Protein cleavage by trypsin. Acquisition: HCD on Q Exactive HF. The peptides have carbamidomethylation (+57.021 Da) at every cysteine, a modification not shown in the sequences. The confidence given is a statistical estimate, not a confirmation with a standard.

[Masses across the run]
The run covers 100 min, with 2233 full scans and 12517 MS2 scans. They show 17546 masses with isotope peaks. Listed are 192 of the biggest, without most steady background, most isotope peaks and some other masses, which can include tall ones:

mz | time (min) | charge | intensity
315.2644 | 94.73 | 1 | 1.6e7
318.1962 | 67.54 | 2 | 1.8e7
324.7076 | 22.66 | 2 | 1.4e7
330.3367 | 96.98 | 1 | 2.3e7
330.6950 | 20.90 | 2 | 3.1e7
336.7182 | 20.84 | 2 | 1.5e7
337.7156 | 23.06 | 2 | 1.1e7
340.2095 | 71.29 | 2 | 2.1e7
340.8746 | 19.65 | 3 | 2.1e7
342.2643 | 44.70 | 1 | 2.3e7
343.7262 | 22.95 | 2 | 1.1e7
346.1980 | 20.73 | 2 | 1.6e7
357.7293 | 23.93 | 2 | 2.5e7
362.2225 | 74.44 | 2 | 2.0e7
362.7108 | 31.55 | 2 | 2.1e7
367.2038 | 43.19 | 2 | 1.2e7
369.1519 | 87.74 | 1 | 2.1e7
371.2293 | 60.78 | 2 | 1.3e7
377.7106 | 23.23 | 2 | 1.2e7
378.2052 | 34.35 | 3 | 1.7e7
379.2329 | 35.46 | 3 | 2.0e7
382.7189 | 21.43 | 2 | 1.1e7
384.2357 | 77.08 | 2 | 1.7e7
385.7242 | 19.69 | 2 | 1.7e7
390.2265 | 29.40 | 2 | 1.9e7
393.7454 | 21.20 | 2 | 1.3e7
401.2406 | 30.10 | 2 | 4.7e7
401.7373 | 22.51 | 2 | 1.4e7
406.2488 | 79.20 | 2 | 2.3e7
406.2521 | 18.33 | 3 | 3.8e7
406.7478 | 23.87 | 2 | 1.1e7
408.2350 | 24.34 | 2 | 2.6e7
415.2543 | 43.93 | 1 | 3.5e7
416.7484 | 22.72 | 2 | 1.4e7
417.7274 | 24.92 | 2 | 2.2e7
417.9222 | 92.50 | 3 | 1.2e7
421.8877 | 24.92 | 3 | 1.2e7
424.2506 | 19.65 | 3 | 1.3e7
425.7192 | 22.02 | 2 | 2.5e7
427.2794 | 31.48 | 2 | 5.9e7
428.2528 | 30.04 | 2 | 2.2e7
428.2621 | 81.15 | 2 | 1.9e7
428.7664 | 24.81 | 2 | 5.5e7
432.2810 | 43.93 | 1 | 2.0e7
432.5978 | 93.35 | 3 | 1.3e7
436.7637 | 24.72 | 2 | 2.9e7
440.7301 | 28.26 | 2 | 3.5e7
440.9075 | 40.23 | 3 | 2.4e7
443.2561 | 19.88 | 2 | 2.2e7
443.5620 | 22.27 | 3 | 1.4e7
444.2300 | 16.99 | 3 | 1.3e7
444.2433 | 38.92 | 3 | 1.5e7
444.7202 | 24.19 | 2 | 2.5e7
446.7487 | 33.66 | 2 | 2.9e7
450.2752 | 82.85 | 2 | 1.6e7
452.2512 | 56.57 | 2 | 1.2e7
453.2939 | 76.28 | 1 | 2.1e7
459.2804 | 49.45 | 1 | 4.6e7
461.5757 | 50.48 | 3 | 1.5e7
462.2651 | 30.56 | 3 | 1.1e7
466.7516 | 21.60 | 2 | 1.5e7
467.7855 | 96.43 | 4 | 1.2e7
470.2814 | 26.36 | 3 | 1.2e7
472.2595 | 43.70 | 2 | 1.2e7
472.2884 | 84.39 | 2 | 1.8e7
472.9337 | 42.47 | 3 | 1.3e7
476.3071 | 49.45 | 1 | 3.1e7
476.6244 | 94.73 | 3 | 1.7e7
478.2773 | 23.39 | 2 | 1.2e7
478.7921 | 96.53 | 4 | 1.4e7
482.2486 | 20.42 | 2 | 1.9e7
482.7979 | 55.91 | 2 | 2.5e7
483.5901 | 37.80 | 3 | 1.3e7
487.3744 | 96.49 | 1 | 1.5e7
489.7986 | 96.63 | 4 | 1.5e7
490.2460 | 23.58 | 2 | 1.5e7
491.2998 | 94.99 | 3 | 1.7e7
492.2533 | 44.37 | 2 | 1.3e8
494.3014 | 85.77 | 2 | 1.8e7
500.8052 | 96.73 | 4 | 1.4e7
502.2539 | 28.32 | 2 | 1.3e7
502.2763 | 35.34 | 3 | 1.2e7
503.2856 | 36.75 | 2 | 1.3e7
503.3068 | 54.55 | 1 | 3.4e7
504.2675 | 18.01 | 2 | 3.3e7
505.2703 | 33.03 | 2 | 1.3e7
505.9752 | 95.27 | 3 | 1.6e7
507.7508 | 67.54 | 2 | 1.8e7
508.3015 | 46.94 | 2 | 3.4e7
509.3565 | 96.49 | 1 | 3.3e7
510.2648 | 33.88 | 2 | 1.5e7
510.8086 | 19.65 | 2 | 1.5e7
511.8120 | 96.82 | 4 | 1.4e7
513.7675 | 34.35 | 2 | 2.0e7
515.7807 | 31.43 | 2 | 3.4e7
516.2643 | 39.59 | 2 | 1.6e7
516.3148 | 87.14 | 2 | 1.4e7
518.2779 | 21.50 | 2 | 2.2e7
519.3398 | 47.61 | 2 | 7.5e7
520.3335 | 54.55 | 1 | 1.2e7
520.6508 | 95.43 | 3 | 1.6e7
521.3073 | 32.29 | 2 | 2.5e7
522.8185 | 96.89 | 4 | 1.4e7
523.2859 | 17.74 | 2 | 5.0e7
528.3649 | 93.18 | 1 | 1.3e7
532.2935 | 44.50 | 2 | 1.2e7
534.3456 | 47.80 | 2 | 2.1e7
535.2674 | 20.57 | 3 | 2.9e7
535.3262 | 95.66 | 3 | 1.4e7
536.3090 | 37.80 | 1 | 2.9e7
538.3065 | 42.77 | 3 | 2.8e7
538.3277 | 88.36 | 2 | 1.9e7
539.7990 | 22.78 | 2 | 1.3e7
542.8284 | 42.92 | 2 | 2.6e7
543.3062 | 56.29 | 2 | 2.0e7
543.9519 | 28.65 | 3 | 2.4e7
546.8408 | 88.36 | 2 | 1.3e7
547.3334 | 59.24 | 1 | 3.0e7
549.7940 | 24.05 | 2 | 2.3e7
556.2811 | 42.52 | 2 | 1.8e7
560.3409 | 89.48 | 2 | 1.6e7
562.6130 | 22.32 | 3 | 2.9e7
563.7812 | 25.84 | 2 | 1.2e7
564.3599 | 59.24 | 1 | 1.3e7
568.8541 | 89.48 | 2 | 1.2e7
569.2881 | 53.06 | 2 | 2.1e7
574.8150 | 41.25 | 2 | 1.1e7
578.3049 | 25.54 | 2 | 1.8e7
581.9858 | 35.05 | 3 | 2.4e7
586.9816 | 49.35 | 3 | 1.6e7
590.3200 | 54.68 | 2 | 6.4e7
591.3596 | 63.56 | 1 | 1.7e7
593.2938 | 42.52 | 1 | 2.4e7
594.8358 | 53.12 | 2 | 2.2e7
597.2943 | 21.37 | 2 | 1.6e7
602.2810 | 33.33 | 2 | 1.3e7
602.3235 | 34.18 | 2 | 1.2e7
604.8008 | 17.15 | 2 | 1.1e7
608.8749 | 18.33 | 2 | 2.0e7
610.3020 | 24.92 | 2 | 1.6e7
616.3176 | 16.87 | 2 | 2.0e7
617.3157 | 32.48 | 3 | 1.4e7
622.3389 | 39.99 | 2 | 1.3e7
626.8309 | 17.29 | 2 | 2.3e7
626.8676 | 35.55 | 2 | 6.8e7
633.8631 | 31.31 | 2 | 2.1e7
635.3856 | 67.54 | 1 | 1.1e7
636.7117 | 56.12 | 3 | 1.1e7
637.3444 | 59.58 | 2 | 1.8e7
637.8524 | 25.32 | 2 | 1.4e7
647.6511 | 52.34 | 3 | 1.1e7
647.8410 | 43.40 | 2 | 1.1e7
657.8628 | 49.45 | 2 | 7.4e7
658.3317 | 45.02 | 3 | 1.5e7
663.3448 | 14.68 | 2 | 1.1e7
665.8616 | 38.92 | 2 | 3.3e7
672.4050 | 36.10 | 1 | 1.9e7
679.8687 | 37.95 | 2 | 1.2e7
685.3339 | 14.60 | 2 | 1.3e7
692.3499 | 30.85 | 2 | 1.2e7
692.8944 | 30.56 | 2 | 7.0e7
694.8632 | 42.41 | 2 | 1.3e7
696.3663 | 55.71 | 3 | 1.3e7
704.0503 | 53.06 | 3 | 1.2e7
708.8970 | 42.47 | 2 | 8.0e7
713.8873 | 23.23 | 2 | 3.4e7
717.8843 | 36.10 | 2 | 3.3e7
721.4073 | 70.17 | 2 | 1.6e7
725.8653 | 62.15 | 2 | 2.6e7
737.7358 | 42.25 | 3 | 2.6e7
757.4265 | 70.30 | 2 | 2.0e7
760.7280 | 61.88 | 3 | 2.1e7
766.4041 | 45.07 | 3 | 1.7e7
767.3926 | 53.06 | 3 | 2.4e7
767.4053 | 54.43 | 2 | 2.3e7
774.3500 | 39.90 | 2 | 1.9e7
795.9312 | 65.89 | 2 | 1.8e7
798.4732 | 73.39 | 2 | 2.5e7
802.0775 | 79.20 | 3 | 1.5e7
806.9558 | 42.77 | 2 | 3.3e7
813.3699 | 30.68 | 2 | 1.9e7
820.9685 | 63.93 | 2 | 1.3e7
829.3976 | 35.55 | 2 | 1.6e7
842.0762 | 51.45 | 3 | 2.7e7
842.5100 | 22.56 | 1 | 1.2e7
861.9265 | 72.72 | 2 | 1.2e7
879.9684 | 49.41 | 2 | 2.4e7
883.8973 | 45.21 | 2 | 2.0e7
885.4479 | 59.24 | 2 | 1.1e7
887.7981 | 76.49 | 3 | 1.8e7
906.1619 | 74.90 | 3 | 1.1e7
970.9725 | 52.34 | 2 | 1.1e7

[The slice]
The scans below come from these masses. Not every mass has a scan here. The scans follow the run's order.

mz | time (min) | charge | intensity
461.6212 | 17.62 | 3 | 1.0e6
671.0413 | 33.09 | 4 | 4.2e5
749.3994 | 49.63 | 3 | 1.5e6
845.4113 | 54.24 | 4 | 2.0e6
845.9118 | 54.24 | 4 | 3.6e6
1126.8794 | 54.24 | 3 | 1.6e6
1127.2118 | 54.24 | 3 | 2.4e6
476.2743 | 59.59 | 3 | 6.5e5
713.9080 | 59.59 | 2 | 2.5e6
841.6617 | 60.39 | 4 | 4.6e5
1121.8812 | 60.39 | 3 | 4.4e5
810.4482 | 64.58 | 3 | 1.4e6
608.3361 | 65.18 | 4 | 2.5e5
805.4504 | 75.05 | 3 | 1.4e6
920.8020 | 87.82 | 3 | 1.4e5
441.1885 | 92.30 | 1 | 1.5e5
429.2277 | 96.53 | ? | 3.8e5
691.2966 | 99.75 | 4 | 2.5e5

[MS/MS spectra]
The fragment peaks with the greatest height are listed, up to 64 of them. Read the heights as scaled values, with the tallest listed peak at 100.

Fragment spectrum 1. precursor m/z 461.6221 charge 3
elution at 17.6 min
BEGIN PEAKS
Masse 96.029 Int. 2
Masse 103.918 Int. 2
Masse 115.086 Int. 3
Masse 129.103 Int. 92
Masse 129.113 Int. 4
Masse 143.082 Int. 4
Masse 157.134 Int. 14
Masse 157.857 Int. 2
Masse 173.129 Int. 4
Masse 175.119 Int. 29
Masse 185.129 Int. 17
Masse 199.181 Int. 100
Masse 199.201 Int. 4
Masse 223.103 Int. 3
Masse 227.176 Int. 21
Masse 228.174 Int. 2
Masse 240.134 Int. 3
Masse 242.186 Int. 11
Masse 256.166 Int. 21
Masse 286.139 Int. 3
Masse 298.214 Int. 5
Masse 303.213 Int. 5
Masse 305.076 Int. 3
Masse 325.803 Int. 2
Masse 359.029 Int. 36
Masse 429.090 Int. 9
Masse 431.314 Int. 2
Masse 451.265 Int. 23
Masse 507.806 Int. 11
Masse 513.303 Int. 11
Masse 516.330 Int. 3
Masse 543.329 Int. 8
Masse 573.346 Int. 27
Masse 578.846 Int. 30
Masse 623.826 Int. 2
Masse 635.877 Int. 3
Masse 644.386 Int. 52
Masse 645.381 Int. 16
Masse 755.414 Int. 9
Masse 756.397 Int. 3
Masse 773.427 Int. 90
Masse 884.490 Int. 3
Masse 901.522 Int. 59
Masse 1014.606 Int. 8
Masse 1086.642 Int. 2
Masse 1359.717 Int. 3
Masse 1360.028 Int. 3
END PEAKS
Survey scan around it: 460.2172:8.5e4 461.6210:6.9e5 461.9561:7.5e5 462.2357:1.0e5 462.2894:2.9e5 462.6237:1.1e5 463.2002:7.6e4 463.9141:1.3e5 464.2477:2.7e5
Candidates, best first: {"IIAAIKEAGNVKR": "very high"}
Ions assigned: 175.119 y1; 303.213 y2; 516.330 y4; 573.346 y5; 644.386 y6; 773.427 y7; 901.522 y8; 451.265 y8^2; 1014.606 y9; 507.806 y9^2; 543.329 y10^2; 578.846 y11^2; 227.176 b2; 298.214 b3; 755.414 y7-H2O; 756.397 y7-NH3; 884.490 y8-NH3; 199.181 a2; 115.086 internal-AA-CO; 143.082 internal-AA; 157.134 internal-IA-CO; 185.129 internal-IA; 242.186 internal-IK; 256.166 internal-IAA; 129.113 R immonium

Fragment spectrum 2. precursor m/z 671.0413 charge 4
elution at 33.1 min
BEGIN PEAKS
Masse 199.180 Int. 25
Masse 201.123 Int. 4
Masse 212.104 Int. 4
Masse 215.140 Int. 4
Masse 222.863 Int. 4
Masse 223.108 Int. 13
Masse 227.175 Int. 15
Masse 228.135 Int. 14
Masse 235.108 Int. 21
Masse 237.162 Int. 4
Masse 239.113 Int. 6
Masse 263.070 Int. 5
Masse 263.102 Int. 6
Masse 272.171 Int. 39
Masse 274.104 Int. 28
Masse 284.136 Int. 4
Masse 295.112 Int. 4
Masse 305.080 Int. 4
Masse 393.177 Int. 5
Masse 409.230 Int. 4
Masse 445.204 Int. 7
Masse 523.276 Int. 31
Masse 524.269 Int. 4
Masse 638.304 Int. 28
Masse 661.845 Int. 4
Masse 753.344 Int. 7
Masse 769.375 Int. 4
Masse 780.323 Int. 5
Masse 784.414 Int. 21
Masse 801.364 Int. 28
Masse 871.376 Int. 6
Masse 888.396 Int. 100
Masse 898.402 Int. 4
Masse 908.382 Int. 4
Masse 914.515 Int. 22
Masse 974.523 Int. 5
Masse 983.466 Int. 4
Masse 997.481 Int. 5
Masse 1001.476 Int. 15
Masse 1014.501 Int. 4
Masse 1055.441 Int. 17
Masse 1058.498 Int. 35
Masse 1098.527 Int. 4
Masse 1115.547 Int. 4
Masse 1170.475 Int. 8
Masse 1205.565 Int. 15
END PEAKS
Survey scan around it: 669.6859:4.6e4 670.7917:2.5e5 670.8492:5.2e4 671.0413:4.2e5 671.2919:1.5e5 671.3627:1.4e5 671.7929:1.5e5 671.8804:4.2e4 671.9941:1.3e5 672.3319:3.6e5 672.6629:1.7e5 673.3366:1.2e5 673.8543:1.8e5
Candidates, best first: {"SADFQERESYDM[Oxidation]FGISYDNHPR at M+1": "high"}
Ions assigned: 272.171 y2; 409.230 y3; 523.276 y4; 638.304 y5; 801.364 y6; 888.396 y7; 1001.476 y8; 1058.498 y9; 1205.565 y10; 274.104 b3; 871.376 y7-NH3; 983.466 y8-H2O; 201.123 internal-IS; 235.108 internal-DF-CO; 263.070 internal-DM[Oxidation]; 263.102 internal-DF; 295.112 internal-M[Oxidation]F

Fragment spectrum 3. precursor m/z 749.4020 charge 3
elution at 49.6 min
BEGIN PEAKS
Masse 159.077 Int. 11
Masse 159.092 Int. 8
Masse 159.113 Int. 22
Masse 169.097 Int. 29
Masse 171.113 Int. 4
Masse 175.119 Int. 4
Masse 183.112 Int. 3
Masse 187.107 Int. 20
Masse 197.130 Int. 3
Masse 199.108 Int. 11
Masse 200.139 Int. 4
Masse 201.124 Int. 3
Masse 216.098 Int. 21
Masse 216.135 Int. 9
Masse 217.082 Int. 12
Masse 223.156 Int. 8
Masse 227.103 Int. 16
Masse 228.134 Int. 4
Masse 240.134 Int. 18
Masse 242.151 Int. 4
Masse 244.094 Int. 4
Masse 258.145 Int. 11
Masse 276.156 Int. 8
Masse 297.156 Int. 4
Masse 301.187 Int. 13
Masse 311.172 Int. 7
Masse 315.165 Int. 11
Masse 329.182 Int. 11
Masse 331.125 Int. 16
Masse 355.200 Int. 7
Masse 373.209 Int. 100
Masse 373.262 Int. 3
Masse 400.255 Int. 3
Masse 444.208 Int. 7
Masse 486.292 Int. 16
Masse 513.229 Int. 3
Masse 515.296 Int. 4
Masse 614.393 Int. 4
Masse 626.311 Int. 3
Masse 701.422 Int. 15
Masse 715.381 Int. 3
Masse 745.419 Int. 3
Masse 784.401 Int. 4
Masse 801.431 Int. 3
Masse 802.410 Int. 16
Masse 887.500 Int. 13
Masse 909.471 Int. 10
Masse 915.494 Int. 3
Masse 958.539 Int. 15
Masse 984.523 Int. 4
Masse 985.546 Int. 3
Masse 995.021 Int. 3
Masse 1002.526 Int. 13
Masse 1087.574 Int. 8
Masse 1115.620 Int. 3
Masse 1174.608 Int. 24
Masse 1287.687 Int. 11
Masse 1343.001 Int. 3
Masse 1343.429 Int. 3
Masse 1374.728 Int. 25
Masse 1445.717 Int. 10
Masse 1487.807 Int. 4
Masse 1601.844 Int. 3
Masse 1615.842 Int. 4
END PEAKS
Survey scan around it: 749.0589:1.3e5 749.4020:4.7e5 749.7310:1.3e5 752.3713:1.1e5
Candidates, best first: {"VSAGLSENLSLSEAWSKIPEK at M+1": "very high"}
Ions assigned: 276.156 y2; 373.209 y3; 486.292 y4; 614.393 y5; 701.422 y6; 887.500 y7; 958.539 y8; 1087.574 y9; 1174.608 y10; 1287.687 y11; 1374.728 y12; 1487.807 y13; 1601.844 y14; 801.431 y14^2; 909.471 y16^2; 187.107 b2; 258.145 b3; 315.165 b4; 355.200 y3-H2O; 169.097 b2-H2O; 240.134 b3-H2O; 297.156 b4-H2O; 626.311 b7-H2O; 159.113 a2; 159.077 internal-SA; 171.113 internal-GL; 183.112 internal-LS-H2O; 199.108 internal-PE-CO; 200.139 internal-NL-CO; 201.124 internal-LS; 216.098 internal-SAG; 216.135 internal-SK; 217.082 internal-SE; 227.103 internal-PE; 228.134 internal-NL; 242.151 internal-AGL; 244.094 internal-EN; 329.182 internal-SAGL; 331.125 internal-SEN; 444.208 internal-LSEN; 515.296 internal-WSKI; 159.092 W immonium

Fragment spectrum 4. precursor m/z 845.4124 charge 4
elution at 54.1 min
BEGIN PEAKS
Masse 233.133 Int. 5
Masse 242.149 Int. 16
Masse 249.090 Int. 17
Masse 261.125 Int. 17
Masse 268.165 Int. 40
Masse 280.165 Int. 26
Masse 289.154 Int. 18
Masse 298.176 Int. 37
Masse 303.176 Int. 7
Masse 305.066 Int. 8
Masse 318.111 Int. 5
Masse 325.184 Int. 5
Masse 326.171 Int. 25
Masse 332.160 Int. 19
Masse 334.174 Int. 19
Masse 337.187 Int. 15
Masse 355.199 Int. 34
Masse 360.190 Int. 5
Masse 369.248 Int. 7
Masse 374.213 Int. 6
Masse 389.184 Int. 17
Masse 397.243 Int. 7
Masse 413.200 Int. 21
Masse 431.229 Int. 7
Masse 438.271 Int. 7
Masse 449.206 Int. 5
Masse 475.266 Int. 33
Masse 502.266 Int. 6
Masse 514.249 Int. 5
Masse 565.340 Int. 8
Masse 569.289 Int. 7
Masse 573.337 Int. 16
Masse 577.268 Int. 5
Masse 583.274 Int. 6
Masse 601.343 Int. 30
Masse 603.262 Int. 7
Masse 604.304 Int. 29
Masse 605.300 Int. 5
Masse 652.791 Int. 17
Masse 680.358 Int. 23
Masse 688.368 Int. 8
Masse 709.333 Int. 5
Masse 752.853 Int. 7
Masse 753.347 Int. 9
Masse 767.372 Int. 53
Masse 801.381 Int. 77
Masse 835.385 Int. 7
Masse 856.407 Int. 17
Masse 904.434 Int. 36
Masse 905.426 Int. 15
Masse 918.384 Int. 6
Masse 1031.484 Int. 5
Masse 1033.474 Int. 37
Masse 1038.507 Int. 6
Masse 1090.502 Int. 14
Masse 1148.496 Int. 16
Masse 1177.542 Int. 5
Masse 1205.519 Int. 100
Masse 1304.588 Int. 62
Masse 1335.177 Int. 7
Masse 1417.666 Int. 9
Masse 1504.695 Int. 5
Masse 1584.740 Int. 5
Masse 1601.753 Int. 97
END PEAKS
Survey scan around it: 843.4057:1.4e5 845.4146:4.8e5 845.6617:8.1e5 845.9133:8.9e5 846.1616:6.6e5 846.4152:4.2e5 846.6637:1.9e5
Candidates, best first: {"GIYPAVSPLDSTSTM[Oxidation]LQPSIVGDEHYETAQR": "very high"}
Ions assigned: 303.176 y2; 374.213 y3; 475.266 y4; 604.304 y5; 767.372 y6; 904.434 y7; 1033.474 y8; 1148.496 y9; 1205.519 y10; 603.262 y10^2; 1304.588 y11; 652.791 y11^2; 1417.666 y12; 709.333 y12^2; 1504.695 y13; 752.853 y13^2; 1601.753 y14; 801.381 y14^2; 577.268 y15^3; 334.174 b3; 431.229 b4; 502.266 b5; 601.343 b6; 688.368 b7; 1584.740 y14-NH3; 856.407 y15-H2O^2; 573.337 a6; 242.149 internal-LQ; 249.090 internal-TM[Oxidation]; 261.125 internal-YP; 268.165 internal-PAV; 280.165 internal-SPL-H2O; 298.176 internal-SPL; 326.171 internal-PLD; 332.160 internal-YPA; 355.199 internal-PAVS; 389.184 internal-M[Oxidation]LQ; 397.243 internal-VSPL; 413.200 internal-SPLD; 449.206 internal-STM[Oxidation]L; 514.249 internal-PLDST; 569.289 internal-PSIVGD

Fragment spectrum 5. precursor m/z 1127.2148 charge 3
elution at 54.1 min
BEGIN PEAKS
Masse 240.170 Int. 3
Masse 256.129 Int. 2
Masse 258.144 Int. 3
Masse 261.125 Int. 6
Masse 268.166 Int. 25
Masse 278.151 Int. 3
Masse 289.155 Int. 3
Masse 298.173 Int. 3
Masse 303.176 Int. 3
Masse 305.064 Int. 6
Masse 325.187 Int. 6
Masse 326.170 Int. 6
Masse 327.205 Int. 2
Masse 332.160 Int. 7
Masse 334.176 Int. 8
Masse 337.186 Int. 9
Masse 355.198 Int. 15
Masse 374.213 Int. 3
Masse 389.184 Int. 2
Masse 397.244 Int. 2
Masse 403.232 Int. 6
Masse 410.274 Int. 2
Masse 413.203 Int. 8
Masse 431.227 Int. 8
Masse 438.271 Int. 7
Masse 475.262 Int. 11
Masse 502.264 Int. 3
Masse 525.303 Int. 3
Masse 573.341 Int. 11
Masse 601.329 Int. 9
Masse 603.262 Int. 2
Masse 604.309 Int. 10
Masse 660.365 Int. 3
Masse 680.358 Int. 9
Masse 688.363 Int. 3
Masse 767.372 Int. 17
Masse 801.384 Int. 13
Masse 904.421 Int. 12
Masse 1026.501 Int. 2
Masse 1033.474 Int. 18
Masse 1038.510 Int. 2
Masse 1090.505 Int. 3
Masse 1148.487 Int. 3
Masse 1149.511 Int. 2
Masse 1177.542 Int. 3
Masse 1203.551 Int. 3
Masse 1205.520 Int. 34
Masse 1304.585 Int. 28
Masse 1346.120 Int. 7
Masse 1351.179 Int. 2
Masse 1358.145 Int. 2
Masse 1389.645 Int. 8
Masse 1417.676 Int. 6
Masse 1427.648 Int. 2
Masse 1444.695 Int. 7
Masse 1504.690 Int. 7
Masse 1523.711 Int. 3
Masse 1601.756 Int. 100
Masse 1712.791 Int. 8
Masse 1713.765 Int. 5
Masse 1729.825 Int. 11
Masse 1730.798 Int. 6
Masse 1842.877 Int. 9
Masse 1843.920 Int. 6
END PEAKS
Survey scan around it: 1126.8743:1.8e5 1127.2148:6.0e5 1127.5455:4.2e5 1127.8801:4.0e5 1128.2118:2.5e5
Candidates, best first: {"GIYPAVSPLDSTSTM[Oxidation]LQPSIVGDEHYETAQR at M+1": "very high"}
Ions assigned: 303.176 y2; 374.213 y3; 475.262 y4; 604.309 y5; 767.372 y6; 904.421 y7; 1033.474 y8; 1148.487 y9; 1205.520 y10; 603.262 y10^2; 1304.585 y11; 1417.676 y12; 1504.690 y13; 1601.756 y14; 801.384 y14^2; 1729.825 y15; 1842.877 y16; 1346.120 y24^2; 1389.645 y25^2; 334.176 b3; 431.227 b4; 502.264 b5; 601.329 b6; 688.363 b7; 1712.791 y15-NH3; 403.232 a4; 573.341 a6; 258.144 internal-AVS; 261.125 internal-YP; 268.166 internal-PAV; 298.173 internal-SPL; 326.170 internal-PLD; 332.160 internal-YPA; 355.198 internal-PAVS; 389.184 internal-M[Oxidation]LQ; 397.244 internal-VSPL; 413.203 internal-SPLD

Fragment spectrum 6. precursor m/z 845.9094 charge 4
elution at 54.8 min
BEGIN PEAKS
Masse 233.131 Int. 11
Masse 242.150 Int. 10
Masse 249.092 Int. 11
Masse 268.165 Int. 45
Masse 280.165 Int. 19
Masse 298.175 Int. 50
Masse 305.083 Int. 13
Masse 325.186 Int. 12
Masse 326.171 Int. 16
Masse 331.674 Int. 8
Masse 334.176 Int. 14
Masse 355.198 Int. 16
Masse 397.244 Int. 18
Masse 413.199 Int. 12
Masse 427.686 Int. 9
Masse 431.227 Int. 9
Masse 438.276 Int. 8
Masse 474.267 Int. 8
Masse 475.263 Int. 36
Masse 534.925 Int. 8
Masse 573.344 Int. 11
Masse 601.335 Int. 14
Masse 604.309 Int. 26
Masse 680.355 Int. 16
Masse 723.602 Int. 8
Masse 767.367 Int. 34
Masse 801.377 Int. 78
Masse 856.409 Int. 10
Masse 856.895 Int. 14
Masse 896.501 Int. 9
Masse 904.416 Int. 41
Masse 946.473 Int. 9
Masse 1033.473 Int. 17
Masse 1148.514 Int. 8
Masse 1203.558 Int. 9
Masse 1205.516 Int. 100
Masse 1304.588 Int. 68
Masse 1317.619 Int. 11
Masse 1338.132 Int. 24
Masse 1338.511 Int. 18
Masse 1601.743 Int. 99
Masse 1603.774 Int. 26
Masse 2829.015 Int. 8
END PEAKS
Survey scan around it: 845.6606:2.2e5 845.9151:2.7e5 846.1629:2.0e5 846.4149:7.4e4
Candidates, best first: {"GIYPAVSPLDSTSTM[Oxidation]LQPSIVGDEHYETAQR at M+2": "moderate", "GIYPAVSPLDSTSTM[Oxidation]LQ[Deamidated]PSIVGDEHYETAQR at M+1": "very low"}
Ions assigned (top candidate): 475.263 y4; 604.309 y5; 767.367 y6; 904.416 y7; 1033.473 y8; 1148.514 y9; 1205.516 y10; 1304.588 y11; 1601.743 y14; 801.377 y14^2; 334.176 b3; 431.227 b4; 601.335 b6; 856.409 y15-H2O^2; 856.895 y15-NH3^2; 242.150 internal-LQ; 249.092 internal-TM[Oxidation]; 268.165 internal-PAV; 280.165 internal-SPL-H2O; 298.175 internal-SPL; 326.171 internal-PLD; 355.198 internal-PAVS; 397.244 internal-VSPL

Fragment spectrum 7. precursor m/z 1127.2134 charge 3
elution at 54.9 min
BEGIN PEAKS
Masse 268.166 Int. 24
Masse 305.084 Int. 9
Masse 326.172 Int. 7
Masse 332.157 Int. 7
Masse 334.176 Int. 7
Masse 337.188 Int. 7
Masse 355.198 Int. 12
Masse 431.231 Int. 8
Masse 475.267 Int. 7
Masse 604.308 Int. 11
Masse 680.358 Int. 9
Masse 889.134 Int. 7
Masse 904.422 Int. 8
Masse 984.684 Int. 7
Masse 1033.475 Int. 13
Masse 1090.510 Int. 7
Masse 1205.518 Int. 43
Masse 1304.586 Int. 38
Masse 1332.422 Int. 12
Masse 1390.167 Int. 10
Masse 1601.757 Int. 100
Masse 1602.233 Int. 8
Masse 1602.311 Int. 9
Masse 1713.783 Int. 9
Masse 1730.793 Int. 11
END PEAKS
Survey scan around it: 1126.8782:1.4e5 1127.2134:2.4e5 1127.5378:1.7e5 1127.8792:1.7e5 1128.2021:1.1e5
Candidates, best first: {"GIYPAVSPLDSTSTM[Oxidation]LQPSIVGDEHYETAQR at M+1": "high"}
Ions assigned: 475.267 y4; 604.308 y5; 904.422 y7; 1033.475 y8; 1205.518 y10; 1304.586 y11; 1601.757 y14; 334.176 b3; 431.231 b4; 268.166 internal-PAV; 326.172 internal-PLD; 355.198 internal-PAVS

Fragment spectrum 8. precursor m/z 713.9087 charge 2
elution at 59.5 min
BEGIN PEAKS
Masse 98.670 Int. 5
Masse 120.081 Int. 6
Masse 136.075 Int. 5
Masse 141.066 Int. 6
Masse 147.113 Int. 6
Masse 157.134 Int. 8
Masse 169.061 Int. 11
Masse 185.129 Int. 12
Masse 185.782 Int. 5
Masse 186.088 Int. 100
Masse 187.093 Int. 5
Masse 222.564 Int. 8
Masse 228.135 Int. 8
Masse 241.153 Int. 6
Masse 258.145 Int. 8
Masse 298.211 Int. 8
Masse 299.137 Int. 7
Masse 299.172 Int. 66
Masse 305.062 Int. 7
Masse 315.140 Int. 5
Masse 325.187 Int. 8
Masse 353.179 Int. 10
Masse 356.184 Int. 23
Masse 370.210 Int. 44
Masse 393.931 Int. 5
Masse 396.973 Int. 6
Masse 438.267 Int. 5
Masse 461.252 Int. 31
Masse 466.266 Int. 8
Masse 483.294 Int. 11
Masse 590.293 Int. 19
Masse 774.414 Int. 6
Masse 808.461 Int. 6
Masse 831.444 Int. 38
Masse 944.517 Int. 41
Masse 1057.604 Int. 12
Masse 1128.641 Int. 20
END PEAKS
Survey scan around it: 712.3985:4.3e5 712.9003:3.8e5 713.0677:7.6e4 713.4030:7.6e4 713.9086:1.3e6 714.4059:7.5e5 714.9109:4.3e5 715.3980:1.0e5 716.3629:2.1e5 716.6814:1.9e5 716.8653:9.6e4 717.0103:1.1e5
Candidates, best first: {"ANIAILGAIEWQK": "very high"}
Ions assigned: 147.113 y1; 461.252 y3; 590.293 y4; 774.414 y6; 831.444 y7; 944.517 y8; 1057.604 y9; 1128.641 y10; 186.088 b2; 299.172 b3; 370.210 b4; 483.294 b5; 258.145 y2-NH3; 169.061 b2-NH3; 353.179 b4-NH3; 466.266 b5-NH3; 157.134 internal-IA-CO; 185.129 internal-IA; 228.135 internal-NI; 298.211 internal-IAI; 187.093 b2 13C

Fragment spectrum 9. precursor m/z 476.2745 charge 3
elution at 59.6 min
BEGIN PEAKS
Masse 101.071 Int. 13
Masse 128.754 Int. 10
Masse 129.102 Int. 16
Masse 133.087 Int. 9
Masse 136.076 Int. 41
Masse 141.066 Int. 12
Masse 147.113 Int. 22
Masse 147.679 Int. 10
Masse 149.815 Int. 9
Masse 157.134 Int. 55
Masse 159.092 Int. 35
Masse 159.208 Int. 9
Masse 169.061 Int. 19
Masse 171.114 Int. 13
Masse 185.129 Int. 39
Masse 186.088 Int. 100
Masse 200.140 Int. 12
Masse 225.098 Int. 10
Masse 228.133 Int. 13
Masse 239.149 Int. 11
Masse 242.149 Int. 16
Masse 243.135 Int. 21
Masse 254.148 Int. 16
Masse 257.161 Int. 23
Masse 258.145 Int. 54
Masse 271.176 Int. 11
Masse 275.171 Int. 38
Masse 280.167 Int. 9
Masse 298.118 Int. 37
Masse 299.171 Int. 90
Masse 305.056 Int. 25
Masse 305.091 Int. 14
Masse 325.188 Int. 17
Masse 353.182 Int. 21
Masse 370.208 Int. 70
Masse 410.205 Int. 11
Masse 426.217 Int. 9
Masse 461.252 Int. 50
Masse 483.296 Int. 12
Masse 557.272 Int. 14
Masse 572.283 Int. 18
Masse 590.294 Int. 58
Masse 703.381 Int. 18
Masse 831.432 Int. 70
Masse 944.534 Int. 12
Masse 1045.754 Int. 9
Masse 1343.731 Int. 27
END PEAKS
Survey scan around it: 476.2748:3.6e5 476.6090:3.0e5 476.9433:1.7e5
The same neutral mass as scan 8, at another charge and at about the same time. Recurring here: that scan's b2, b3, b4, b5, y1, y3, y4 and y7.
Candidates, best first: {"ANIAILGAIEWQK": "very high"}
Ions assigned: 147.113 y1; 275.171 y2; 461.252 y3; 590.294 y4; 703.381 y5; 831.432 y7; 186.088 b2; 299.171 b3; 370.208 b4; 483.296 b5; 129.102 y1-H2O; 257.161 y2-H2O; 258.145 y2-NH3; 572.283 y4-H2O; 169.061 b2-NH3; 353.182 b4-NH3; 271.176 a3; 157.134 internal-IA-CO; 171.114 internal-LG; 185.129 internal-IA; 200.140 internal-NI-CO; 228.133 internal-NI; 242.149 internal-LGA; 243.135 internal-IE; 557.272 internal-IEWQ; 101.071 Q immonium; 159.092 W immonium

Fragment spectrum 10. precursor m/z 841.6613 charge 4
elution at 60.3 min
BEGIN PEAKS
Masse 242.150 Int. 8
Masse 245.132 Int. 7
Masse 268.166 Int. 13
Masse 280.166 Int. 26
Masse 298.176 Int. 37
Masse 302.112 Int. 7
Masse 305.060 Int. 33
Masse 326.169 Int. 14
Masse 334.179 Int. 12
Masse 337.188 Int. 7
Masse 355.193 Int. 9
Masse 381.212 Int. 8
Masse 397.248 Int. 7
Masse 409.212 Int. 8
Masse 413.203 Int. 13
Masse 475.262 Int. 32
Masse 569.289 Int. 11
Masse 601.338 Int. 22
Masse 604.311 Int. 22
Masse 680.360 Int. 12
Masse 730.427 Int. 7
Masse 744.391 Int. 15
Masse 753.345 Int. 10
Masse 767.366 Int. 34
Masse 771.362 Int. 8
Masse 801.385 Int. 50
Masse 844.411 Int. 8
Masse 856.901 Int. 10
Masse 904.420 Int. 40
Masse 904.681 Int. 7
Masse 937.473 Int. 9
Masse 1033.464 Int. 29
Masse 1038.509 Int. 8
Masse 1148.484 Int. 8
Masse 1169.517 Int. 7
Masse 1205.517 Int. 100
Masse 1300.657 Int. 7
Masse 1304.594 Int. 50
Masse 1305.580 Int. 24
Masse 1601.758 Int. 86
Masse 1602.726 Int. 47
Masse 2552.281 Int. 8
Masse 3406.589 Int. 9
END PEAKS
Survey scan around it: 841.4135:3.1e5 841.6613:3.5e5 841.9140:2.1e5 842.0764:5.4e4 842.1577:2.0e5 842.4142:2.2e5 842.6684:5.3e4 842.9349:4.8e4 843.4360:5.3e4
Candidates, best first: {"GIYPAVSPLDSTSTMLQPSIVGDEHYETAQR at M+1": "high"}
Ions assigned: 475.262 y4; 604.311 y5; 767.366 y6; 904.420 y7; 1033.464 y8; 1148.484 y9; 1205.517 y10; 1304.594 y11; 1601.758 y14; 801.385 y14^2; 334.179 b3; 601.338 b6; 856.901 y15-NH3^2; 242.150 internal-LQ; 245.132 internal-ML; 268.166 internal-PAV; 280.166 internal-SPL-H2O; 298.176 internal-SPL; 326.169 internal-PLD; 413.203 internal-SPLD; 569.289 internal-PSIVGD

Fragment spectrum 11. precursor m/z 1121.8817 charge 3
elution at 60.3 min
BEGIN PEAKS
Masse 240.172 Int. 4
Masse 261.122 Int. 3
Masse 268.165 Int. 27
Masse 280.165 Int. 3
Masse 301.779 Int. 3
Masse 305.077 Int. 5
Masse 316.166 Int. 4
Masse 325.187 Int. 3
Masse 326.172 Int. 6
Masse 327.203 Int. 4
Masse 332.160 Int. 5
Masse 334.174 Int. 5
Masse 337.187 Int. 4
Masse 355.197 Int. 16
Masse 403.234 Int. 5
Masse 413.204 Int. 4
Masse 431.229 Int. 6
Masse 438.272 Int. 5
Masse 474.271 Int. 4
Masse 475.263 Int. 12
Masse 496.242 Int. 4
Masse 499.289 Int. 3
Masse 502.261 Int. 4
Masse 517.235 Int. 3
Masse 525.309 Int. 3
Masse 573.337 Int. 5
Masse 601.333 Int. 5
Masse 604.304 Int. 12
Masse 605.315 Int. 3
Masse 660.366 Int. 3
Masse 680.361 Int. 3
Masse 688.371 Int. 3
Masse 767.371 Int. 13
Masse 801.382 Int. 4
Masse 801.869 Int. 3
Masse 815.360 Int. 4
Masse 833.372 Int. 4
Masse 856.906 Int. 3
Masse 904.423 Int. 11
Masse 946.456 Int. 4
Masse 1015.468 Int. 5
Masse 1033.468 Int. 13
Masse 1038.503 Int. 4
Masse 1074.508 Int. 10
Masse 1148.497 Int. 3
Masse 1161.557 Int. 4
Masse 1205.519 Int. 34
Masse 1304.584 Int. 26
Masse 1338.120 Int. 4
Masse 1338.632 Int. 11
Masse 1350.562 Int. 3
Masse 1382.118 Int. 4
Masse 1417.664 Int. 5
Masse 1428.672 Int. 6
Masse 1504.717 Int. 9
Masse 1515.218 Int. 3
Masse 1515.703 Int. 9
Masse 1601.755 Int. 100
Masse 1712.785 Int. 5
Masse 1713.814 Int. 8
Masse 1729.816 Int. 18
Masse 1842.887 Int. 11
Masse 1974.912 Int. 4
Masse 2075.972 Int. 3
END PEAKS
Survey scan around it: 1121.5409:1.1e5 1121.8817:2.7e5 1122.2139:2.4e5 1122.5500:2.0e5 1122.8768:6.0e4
Candidates, best first: {"GIYPAVSPLDSTSTMLQPSIVGDEHYETAQR at M+1": "high"}
Ions assigned: 475.263 y4; 604.304 y5; 767.371 y6; 904.423 y7; 1033.468 y8; 517.235 y8^2; 1148.497 y9; 1205.519 y10; 1304.584 y11; 1417.664 y12; 1504.717 y13; 1601.755 y14; 801.382 y14^2; 1729.816 y15; 1842.887 y16; 1338.120 y24^2; 1515.218 y28^2; 334.174 b3; 431.229 b4; 502.261 b5; 601.333 b6; 688.371 b7; 1015.468 y8-H2O; 1712.785 y15-NH3; 856.906 y15-NH3^2; 316.166 b3-H2O; 403.234 a4; 474.271 a5; 573.337 a6; 660.366 a7; 261.122 internal-YP; 268.165 internal-PAV; 326.172 internal-PLD; 332.160 internal-YPA; 355.197 internal-PAVS; 413.204 internal-SPLD; 1338.632 y24^2 13C

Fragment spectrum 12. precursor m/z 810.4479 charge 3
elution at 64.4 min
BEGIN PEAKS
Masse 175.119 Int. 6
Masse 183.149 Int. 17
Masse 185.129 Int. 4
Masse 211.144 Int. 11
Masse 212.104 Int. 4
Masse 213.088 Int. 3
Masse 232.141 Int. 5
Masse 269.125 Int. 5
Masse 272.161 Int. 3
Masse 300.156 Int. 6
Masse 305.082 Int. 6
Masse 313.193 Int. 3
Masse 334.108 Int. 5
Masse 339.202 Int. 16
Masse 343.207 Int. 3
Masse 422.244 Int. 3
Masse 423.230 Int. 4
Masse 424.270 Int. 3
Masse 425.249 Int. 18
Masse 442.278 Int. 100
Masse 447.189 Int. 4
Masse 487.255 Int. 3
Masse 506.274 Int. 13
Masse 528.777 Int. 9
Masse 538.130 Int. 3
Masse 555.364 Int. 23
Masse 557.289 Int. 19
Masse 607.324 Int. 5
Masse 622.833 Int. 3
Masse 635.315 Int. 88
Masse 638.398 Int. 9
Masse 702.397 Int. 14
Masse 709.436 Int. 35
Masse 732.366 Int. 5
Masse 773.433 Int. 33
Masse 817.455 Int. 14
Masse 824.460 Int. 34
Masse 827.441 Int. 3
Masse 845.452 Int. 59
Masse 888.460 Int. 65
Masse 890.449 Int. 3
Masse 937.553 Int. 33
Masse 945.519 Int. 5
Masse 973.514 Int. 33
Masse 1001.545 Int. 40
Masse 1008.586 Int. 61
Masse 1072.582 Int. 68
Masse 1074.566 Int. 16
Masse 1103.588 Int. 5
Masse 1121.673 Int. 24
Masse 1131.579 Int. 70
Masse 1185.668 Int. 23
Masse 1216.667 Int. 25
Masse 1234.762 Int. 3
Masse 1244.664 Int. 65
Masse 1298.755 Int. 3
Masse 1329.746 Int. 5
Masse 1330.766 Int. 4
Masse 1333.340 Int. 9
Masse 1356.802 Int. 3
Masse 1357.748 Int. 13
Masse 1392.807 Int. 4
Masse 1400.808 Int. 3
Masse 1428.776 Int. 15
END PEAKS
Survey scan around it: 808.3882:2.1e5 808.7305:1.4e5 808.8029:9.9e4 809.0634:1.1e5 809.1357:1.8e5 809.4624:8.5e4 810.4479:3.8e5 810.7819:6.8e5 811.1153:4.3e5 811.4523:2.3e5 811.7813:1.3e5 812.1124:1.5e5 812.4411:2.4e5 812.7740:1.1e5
Candidates, best first: {"RSVYEPLQTGLIAIDAM[Oxidation]IPIGR": "high", "RSVYEPLQTGLIAIDSMIPIGR": "very low"}
Ions assigned (top candidate): 175.119 y1; 232.141 y2; 442.278 y4; 555.364 y5; 702.397 y6; 773.433 y7; 888.460 y8; 1001.545 y9; 1072.582 y10; 1185.668 y11; 1298.755 y12; 343.207 b3; 506.274 b4; 635.315 b5; 732.366 b6; 845.452 b7; 423.230 b7^2; 973.514 b8; 487.255 b8^2; 1074.566 b9; 1131.579 b10; 1244.664 b11; 622.833 b11^2; 1357.748 b12; 1428.776 b13; 424.270 y4-H2O; 425.249 y4-NH3; 638.398 y6-CH4SO; 709.436 y7-CH4SO; 824.460 y8-CH4SO; 937.553 y9-CH4SO; 1008.586 y10-CH4SO; 1121.673 y11-CH4SO; 827.441 b7-H2O; 528.777 b9-H2O^2; 557.289 b10-H2O^2; 607.324 a5; 817.455 a7; 945.519 a8; 1103.588 a10; 1216.667 a11; 1329.746 a12; 183.149 internal-PL-CO; 185.129 internal-IA; 211.144 internal-PL; 272.161 internal-TGL; 300.156 internal-AID; 334.108 internal-DAM[Oxidation]; 339.202 internal-PLQ; 447.189 internal-IDAM[Oxidation]

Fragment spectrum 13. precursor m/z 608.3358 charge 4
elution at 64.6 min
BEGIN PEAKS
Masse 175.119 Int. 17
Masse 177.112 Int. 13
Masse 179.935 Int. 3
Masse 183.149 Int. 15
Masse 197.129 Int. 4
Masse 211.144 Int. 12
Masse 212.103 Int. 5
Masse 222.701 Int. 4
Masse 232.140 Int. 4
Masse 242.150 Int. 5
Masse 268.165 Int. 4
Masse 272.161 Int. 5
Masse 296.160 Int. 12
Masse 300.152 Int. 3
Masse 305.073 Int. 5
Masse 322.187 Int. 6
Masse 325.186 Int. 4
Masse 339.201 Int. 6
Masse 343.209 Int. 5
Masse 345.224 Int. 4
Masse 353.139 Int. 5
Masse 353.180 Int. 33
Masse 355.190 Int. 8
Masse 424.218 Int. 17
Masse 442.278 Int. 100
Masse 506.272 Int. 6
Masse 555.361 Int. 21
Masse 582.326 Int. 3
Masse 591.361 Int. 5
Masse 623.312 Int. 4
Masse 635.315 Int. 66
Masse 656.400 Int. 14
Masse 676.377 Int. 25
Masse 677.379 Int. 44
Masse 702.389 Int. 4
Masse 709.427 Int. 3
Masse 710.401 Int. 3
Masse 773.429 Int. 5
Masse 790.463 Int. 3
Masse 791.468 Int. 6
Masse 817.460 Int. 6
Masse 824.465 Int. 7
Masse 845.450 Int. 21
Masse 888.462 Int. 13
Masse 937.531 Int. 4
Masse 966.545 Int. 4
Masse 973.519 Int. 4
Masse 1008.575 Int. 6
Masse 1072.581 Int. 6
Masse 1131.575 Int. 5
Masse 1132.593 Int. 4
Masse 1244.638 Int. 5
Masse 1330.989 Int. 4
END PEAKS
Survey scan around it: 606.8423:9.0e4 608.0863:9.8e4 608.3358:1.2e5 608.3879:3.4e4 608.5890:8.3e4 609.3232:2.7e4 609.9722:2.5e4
Candidates, best first: {"RSVYEPLQTGLIAIDAM[Oxidation]IPIGR at M+1": "high"}
Ions assigned: 175.119 y1; 232.140 y2; 345.224 y3; 442.278 y4; 555.361 y5; 702.389 y6; 773.429 y7; 888.462 y8; 1072.581 y10; 343.209 b3; 506.272 b4; 635.315 b5; 845.450 b7; 973.519 b8; 1131.575 b10; 824.465 y8-CH4SO; 817.460 a7; 183.149 internal-PL-CO; 211.144 internal-PL; 242.150 internal-LQ; 268.165 internal-PIG; 272.161 internal-TGL; 339.201 internal-PLQ

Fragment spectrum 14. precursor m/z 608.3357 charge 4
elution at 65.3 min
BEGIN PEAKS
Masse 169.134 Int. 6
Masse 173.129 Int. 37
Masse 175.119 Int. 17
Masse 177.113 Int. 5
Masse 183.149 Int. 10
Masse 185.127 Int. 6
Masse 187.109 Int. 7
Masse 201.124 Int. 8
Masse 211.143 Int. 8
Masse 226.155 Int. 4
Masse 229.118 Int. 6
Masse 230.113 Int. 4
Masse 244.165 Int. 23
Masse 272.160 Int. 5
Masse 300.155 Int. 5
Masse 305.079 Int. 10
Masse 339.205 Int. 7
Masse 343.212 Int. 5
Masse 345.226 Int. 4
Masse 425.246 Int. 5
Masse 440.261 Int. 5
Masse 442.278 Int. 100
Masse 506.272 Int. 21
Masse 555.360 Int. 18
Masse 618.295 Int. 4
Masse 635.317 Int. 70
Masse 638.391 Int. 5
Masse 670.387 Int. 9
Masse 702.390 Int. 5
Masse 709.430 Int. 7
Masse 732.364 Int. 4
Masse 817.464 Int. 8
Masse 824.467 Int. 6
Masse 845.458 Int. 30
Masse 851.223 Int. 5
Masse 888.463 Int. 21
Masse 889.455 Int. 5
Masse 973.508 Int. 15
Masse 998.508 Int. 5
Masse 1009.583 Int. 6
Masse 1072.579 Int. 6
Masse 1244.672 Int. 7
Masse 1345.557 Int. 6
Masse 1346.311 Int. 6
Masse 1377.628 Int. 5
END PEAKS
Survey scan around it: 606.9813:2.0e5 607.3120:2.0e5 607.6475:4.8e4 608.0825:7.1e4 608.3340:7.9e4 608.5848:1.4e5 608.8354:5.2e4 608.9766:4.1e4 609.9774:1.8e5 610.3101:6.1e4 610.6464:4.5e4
Candidates, best first: {"RSVYEPLQTGLIAIDAM[Oxidation]IPIGR at M+1": "very high"}
Ions assigned: 175.119 y1; 345.226 y3; 442.278 y4; 555.360 y5; 702.390 y6; 888.463 y8; 1072.579 y10; 343.212 b3; 506.272 b4; 635.317 b5; 732.364 b6; 845.458 b7; 973.508 b8; 1244.672 b11; 425.246 y4-NH3; 824.467 y8-CH4SO; 618.295 b5-NH3; 183.149 internal-PL-CO; 185.127 internal-IA; 187.109 internal-SV; 201.124 internal-ID-CO; 211.143 internal-PL; 229.118 internal-ID; 230.113 internal-QT; 272.160 internal-TGL; 300.155 internal-AID; 339.205 internal-PLQ

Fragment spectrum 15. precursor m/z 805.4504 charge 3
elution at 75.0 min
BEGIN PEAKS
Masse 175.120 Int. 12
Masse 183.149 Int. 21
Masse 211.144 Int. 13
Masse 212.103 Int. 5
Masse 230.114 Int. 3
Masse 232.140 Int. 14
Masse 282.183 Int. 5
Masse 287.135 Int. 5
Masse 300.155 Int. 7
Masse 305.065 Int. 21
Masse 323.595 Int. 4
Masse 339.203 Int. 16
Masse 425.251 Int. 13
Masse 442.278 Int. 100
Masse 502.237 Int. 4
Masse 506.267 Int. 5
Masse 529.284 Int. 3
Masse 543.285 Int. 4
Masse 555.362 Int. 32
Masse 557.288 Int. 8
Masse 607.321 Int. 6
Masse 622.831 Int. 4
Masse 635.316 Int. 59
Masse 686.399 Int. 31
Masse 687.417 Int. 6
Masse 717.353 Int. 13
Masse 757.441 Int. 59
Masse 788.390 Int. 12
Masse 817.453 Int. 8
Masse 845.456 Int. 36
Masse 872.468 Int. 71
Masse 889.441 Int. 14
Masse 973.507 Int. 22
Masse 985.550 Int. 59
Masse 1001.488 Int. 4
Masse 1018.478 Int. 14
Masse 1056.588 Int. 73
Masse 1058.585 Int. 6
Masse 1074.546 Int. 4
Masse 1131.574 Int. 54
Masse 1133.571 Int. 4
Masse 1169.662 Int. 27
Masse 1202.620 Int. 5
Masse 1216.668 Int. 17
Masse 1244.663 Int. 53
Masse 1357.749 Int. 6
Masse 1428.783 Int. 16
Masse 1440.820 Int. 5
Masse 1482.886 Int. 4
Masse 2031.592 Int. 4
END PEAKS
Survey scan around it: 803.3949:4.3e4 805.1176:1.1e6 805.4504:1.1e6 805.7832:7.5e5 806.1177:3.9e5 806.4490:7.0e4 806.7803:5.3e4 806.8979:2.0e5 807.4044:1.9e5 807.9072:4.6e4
Candidates, best first: {"RSVYEPLQTGLIAIDAMIPIGR at M+1": "very high"}
Ions assigned: 175.120 y1; 232.140 y2; 442.278 y4; 555.362 y5; 686.399 y6; 757.441 y7; 872.468 y8; 985.550 y9; 1056.588 y10; 1169.662 y11; 1440.820 y14; 506.267 b4; 635.316 b5; 845.456 b7; 973.507 b8; 1074.546 b9; 1131.574 b10; 1244.663 b11; 622.831 b11^2; 1357.749 b12; 1428.783 b13; 425.251 y4-NH3; 557.288 b10-H2O^2; 607.321 a5; 817.453 a7; 1216.668 a11; 183.149 internal-PL-CO; 211.144 internal-PL; 212.103 internal-QT-H2O; 230.114 internal-QT; 287.135 internal-QTG; 300.155 internal-AID; 339.203 internal-PLQ

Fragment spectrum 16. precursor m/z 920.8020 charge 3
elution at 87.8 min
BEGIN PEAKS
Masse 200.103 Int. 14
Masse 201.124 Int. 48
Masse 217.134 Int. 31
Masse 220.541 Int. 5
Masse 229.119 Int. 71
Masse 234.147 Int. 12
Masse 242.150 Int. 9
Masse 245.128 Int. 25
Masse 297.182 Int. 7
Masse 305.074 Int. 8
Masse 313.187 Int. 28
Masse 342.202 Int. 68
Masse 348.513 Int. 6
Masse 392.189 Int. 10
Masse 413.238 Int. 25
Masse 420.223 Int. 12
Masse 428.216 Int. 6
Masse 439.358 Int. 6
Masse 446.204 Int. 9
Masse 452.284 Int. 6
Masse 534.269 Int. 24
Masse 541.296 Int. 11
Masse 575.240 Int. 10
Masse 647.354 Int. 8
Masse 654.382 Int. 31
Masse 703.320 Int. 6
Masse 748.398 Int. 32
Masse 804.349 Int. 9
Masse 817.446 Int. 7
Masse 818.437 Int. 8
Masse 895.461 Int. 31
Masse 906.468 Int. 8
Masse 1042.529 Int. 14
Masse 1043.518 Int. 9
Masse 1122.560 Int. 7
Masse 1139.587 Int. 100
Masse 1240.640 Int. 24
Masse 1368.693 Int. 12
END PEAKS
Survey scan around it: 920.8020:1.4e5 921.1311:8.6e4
Candidates, best first: {"DLLAQLYPSFNEGATPFFTLNWSK at M+1": "high"}
Ions assigned: 234.147 y2; 420.223 y3; 534.269 y4; 647.354 y5; 748.398 y6; 895.461 y7; 1042.529 y8; 1139.587 y9; 1240.640 y10; 1368.693 y12; 229.119 b2; 342.202 b3; 413.238 b4; 541.296 b5; 654.382 b6; 817.446 b7; 1122.560 y9-NH3; 201.124 a2; 200.103 internal-AQ; 217.134 internal-PF-CO; 242.150 internal-QL; 245.128 internal-PF; 313.187 internal-LAQ; 446.204 internal-PSFN

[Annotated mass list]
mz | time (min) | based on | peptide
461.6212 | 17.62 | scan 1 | IIAAIKEAGNVKR
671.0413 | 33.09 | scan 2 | SADFQERESYDM[Oxidation]FGISYDNHPR at M+1
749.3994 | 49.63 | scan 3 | VSAGLSENLSLSEAWSKIPEK at M+1
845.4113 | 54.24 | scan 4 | GIYPAVSPLDSTSTM[Oxidation]LQPSIVGDEHYETAQR
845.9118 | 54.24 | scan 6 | GIYPAVSPLDSTSTM[Oxidation]LQPSIVGDEHYETAQR at M+2 (uncertain)
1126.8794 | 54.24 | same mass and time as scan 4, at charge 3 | GIYPAVSPLDSTSTM[Oxidation]LQPSIVGDEHYETAQR
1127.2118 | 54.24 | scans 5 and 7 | GIYPAVSPLDSTSTM[Oxidation]LQPSIVGDEHYETAQR at M+1
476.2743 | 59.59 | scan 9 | ANIAILGAIEWQK
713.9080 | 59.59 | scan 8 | ANIAILGAIEWQK
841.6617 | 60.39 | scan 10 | GIYPAVSPLDSTSTMLQPSIVGDEHYETAQR at M+1
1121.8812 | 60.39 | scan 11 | GIYPAVSPLDSTSTMLQPSIVGDEHYETAQR at M+1
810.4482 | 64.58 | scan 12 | RSVYEPLQTGLIAIDAM[Oxidation]IPIGR
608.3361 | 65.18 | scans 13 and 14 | RSVYEPLQTGLIAIDAM[Oxidation]IPIGR at M+1
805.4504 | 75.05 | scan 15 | RSVYEPLQTGLIAIDAMIPIGR at M+1
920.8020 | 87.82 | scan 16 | DLLAQLYPSFNEGATPFFTLNWSK at M+1
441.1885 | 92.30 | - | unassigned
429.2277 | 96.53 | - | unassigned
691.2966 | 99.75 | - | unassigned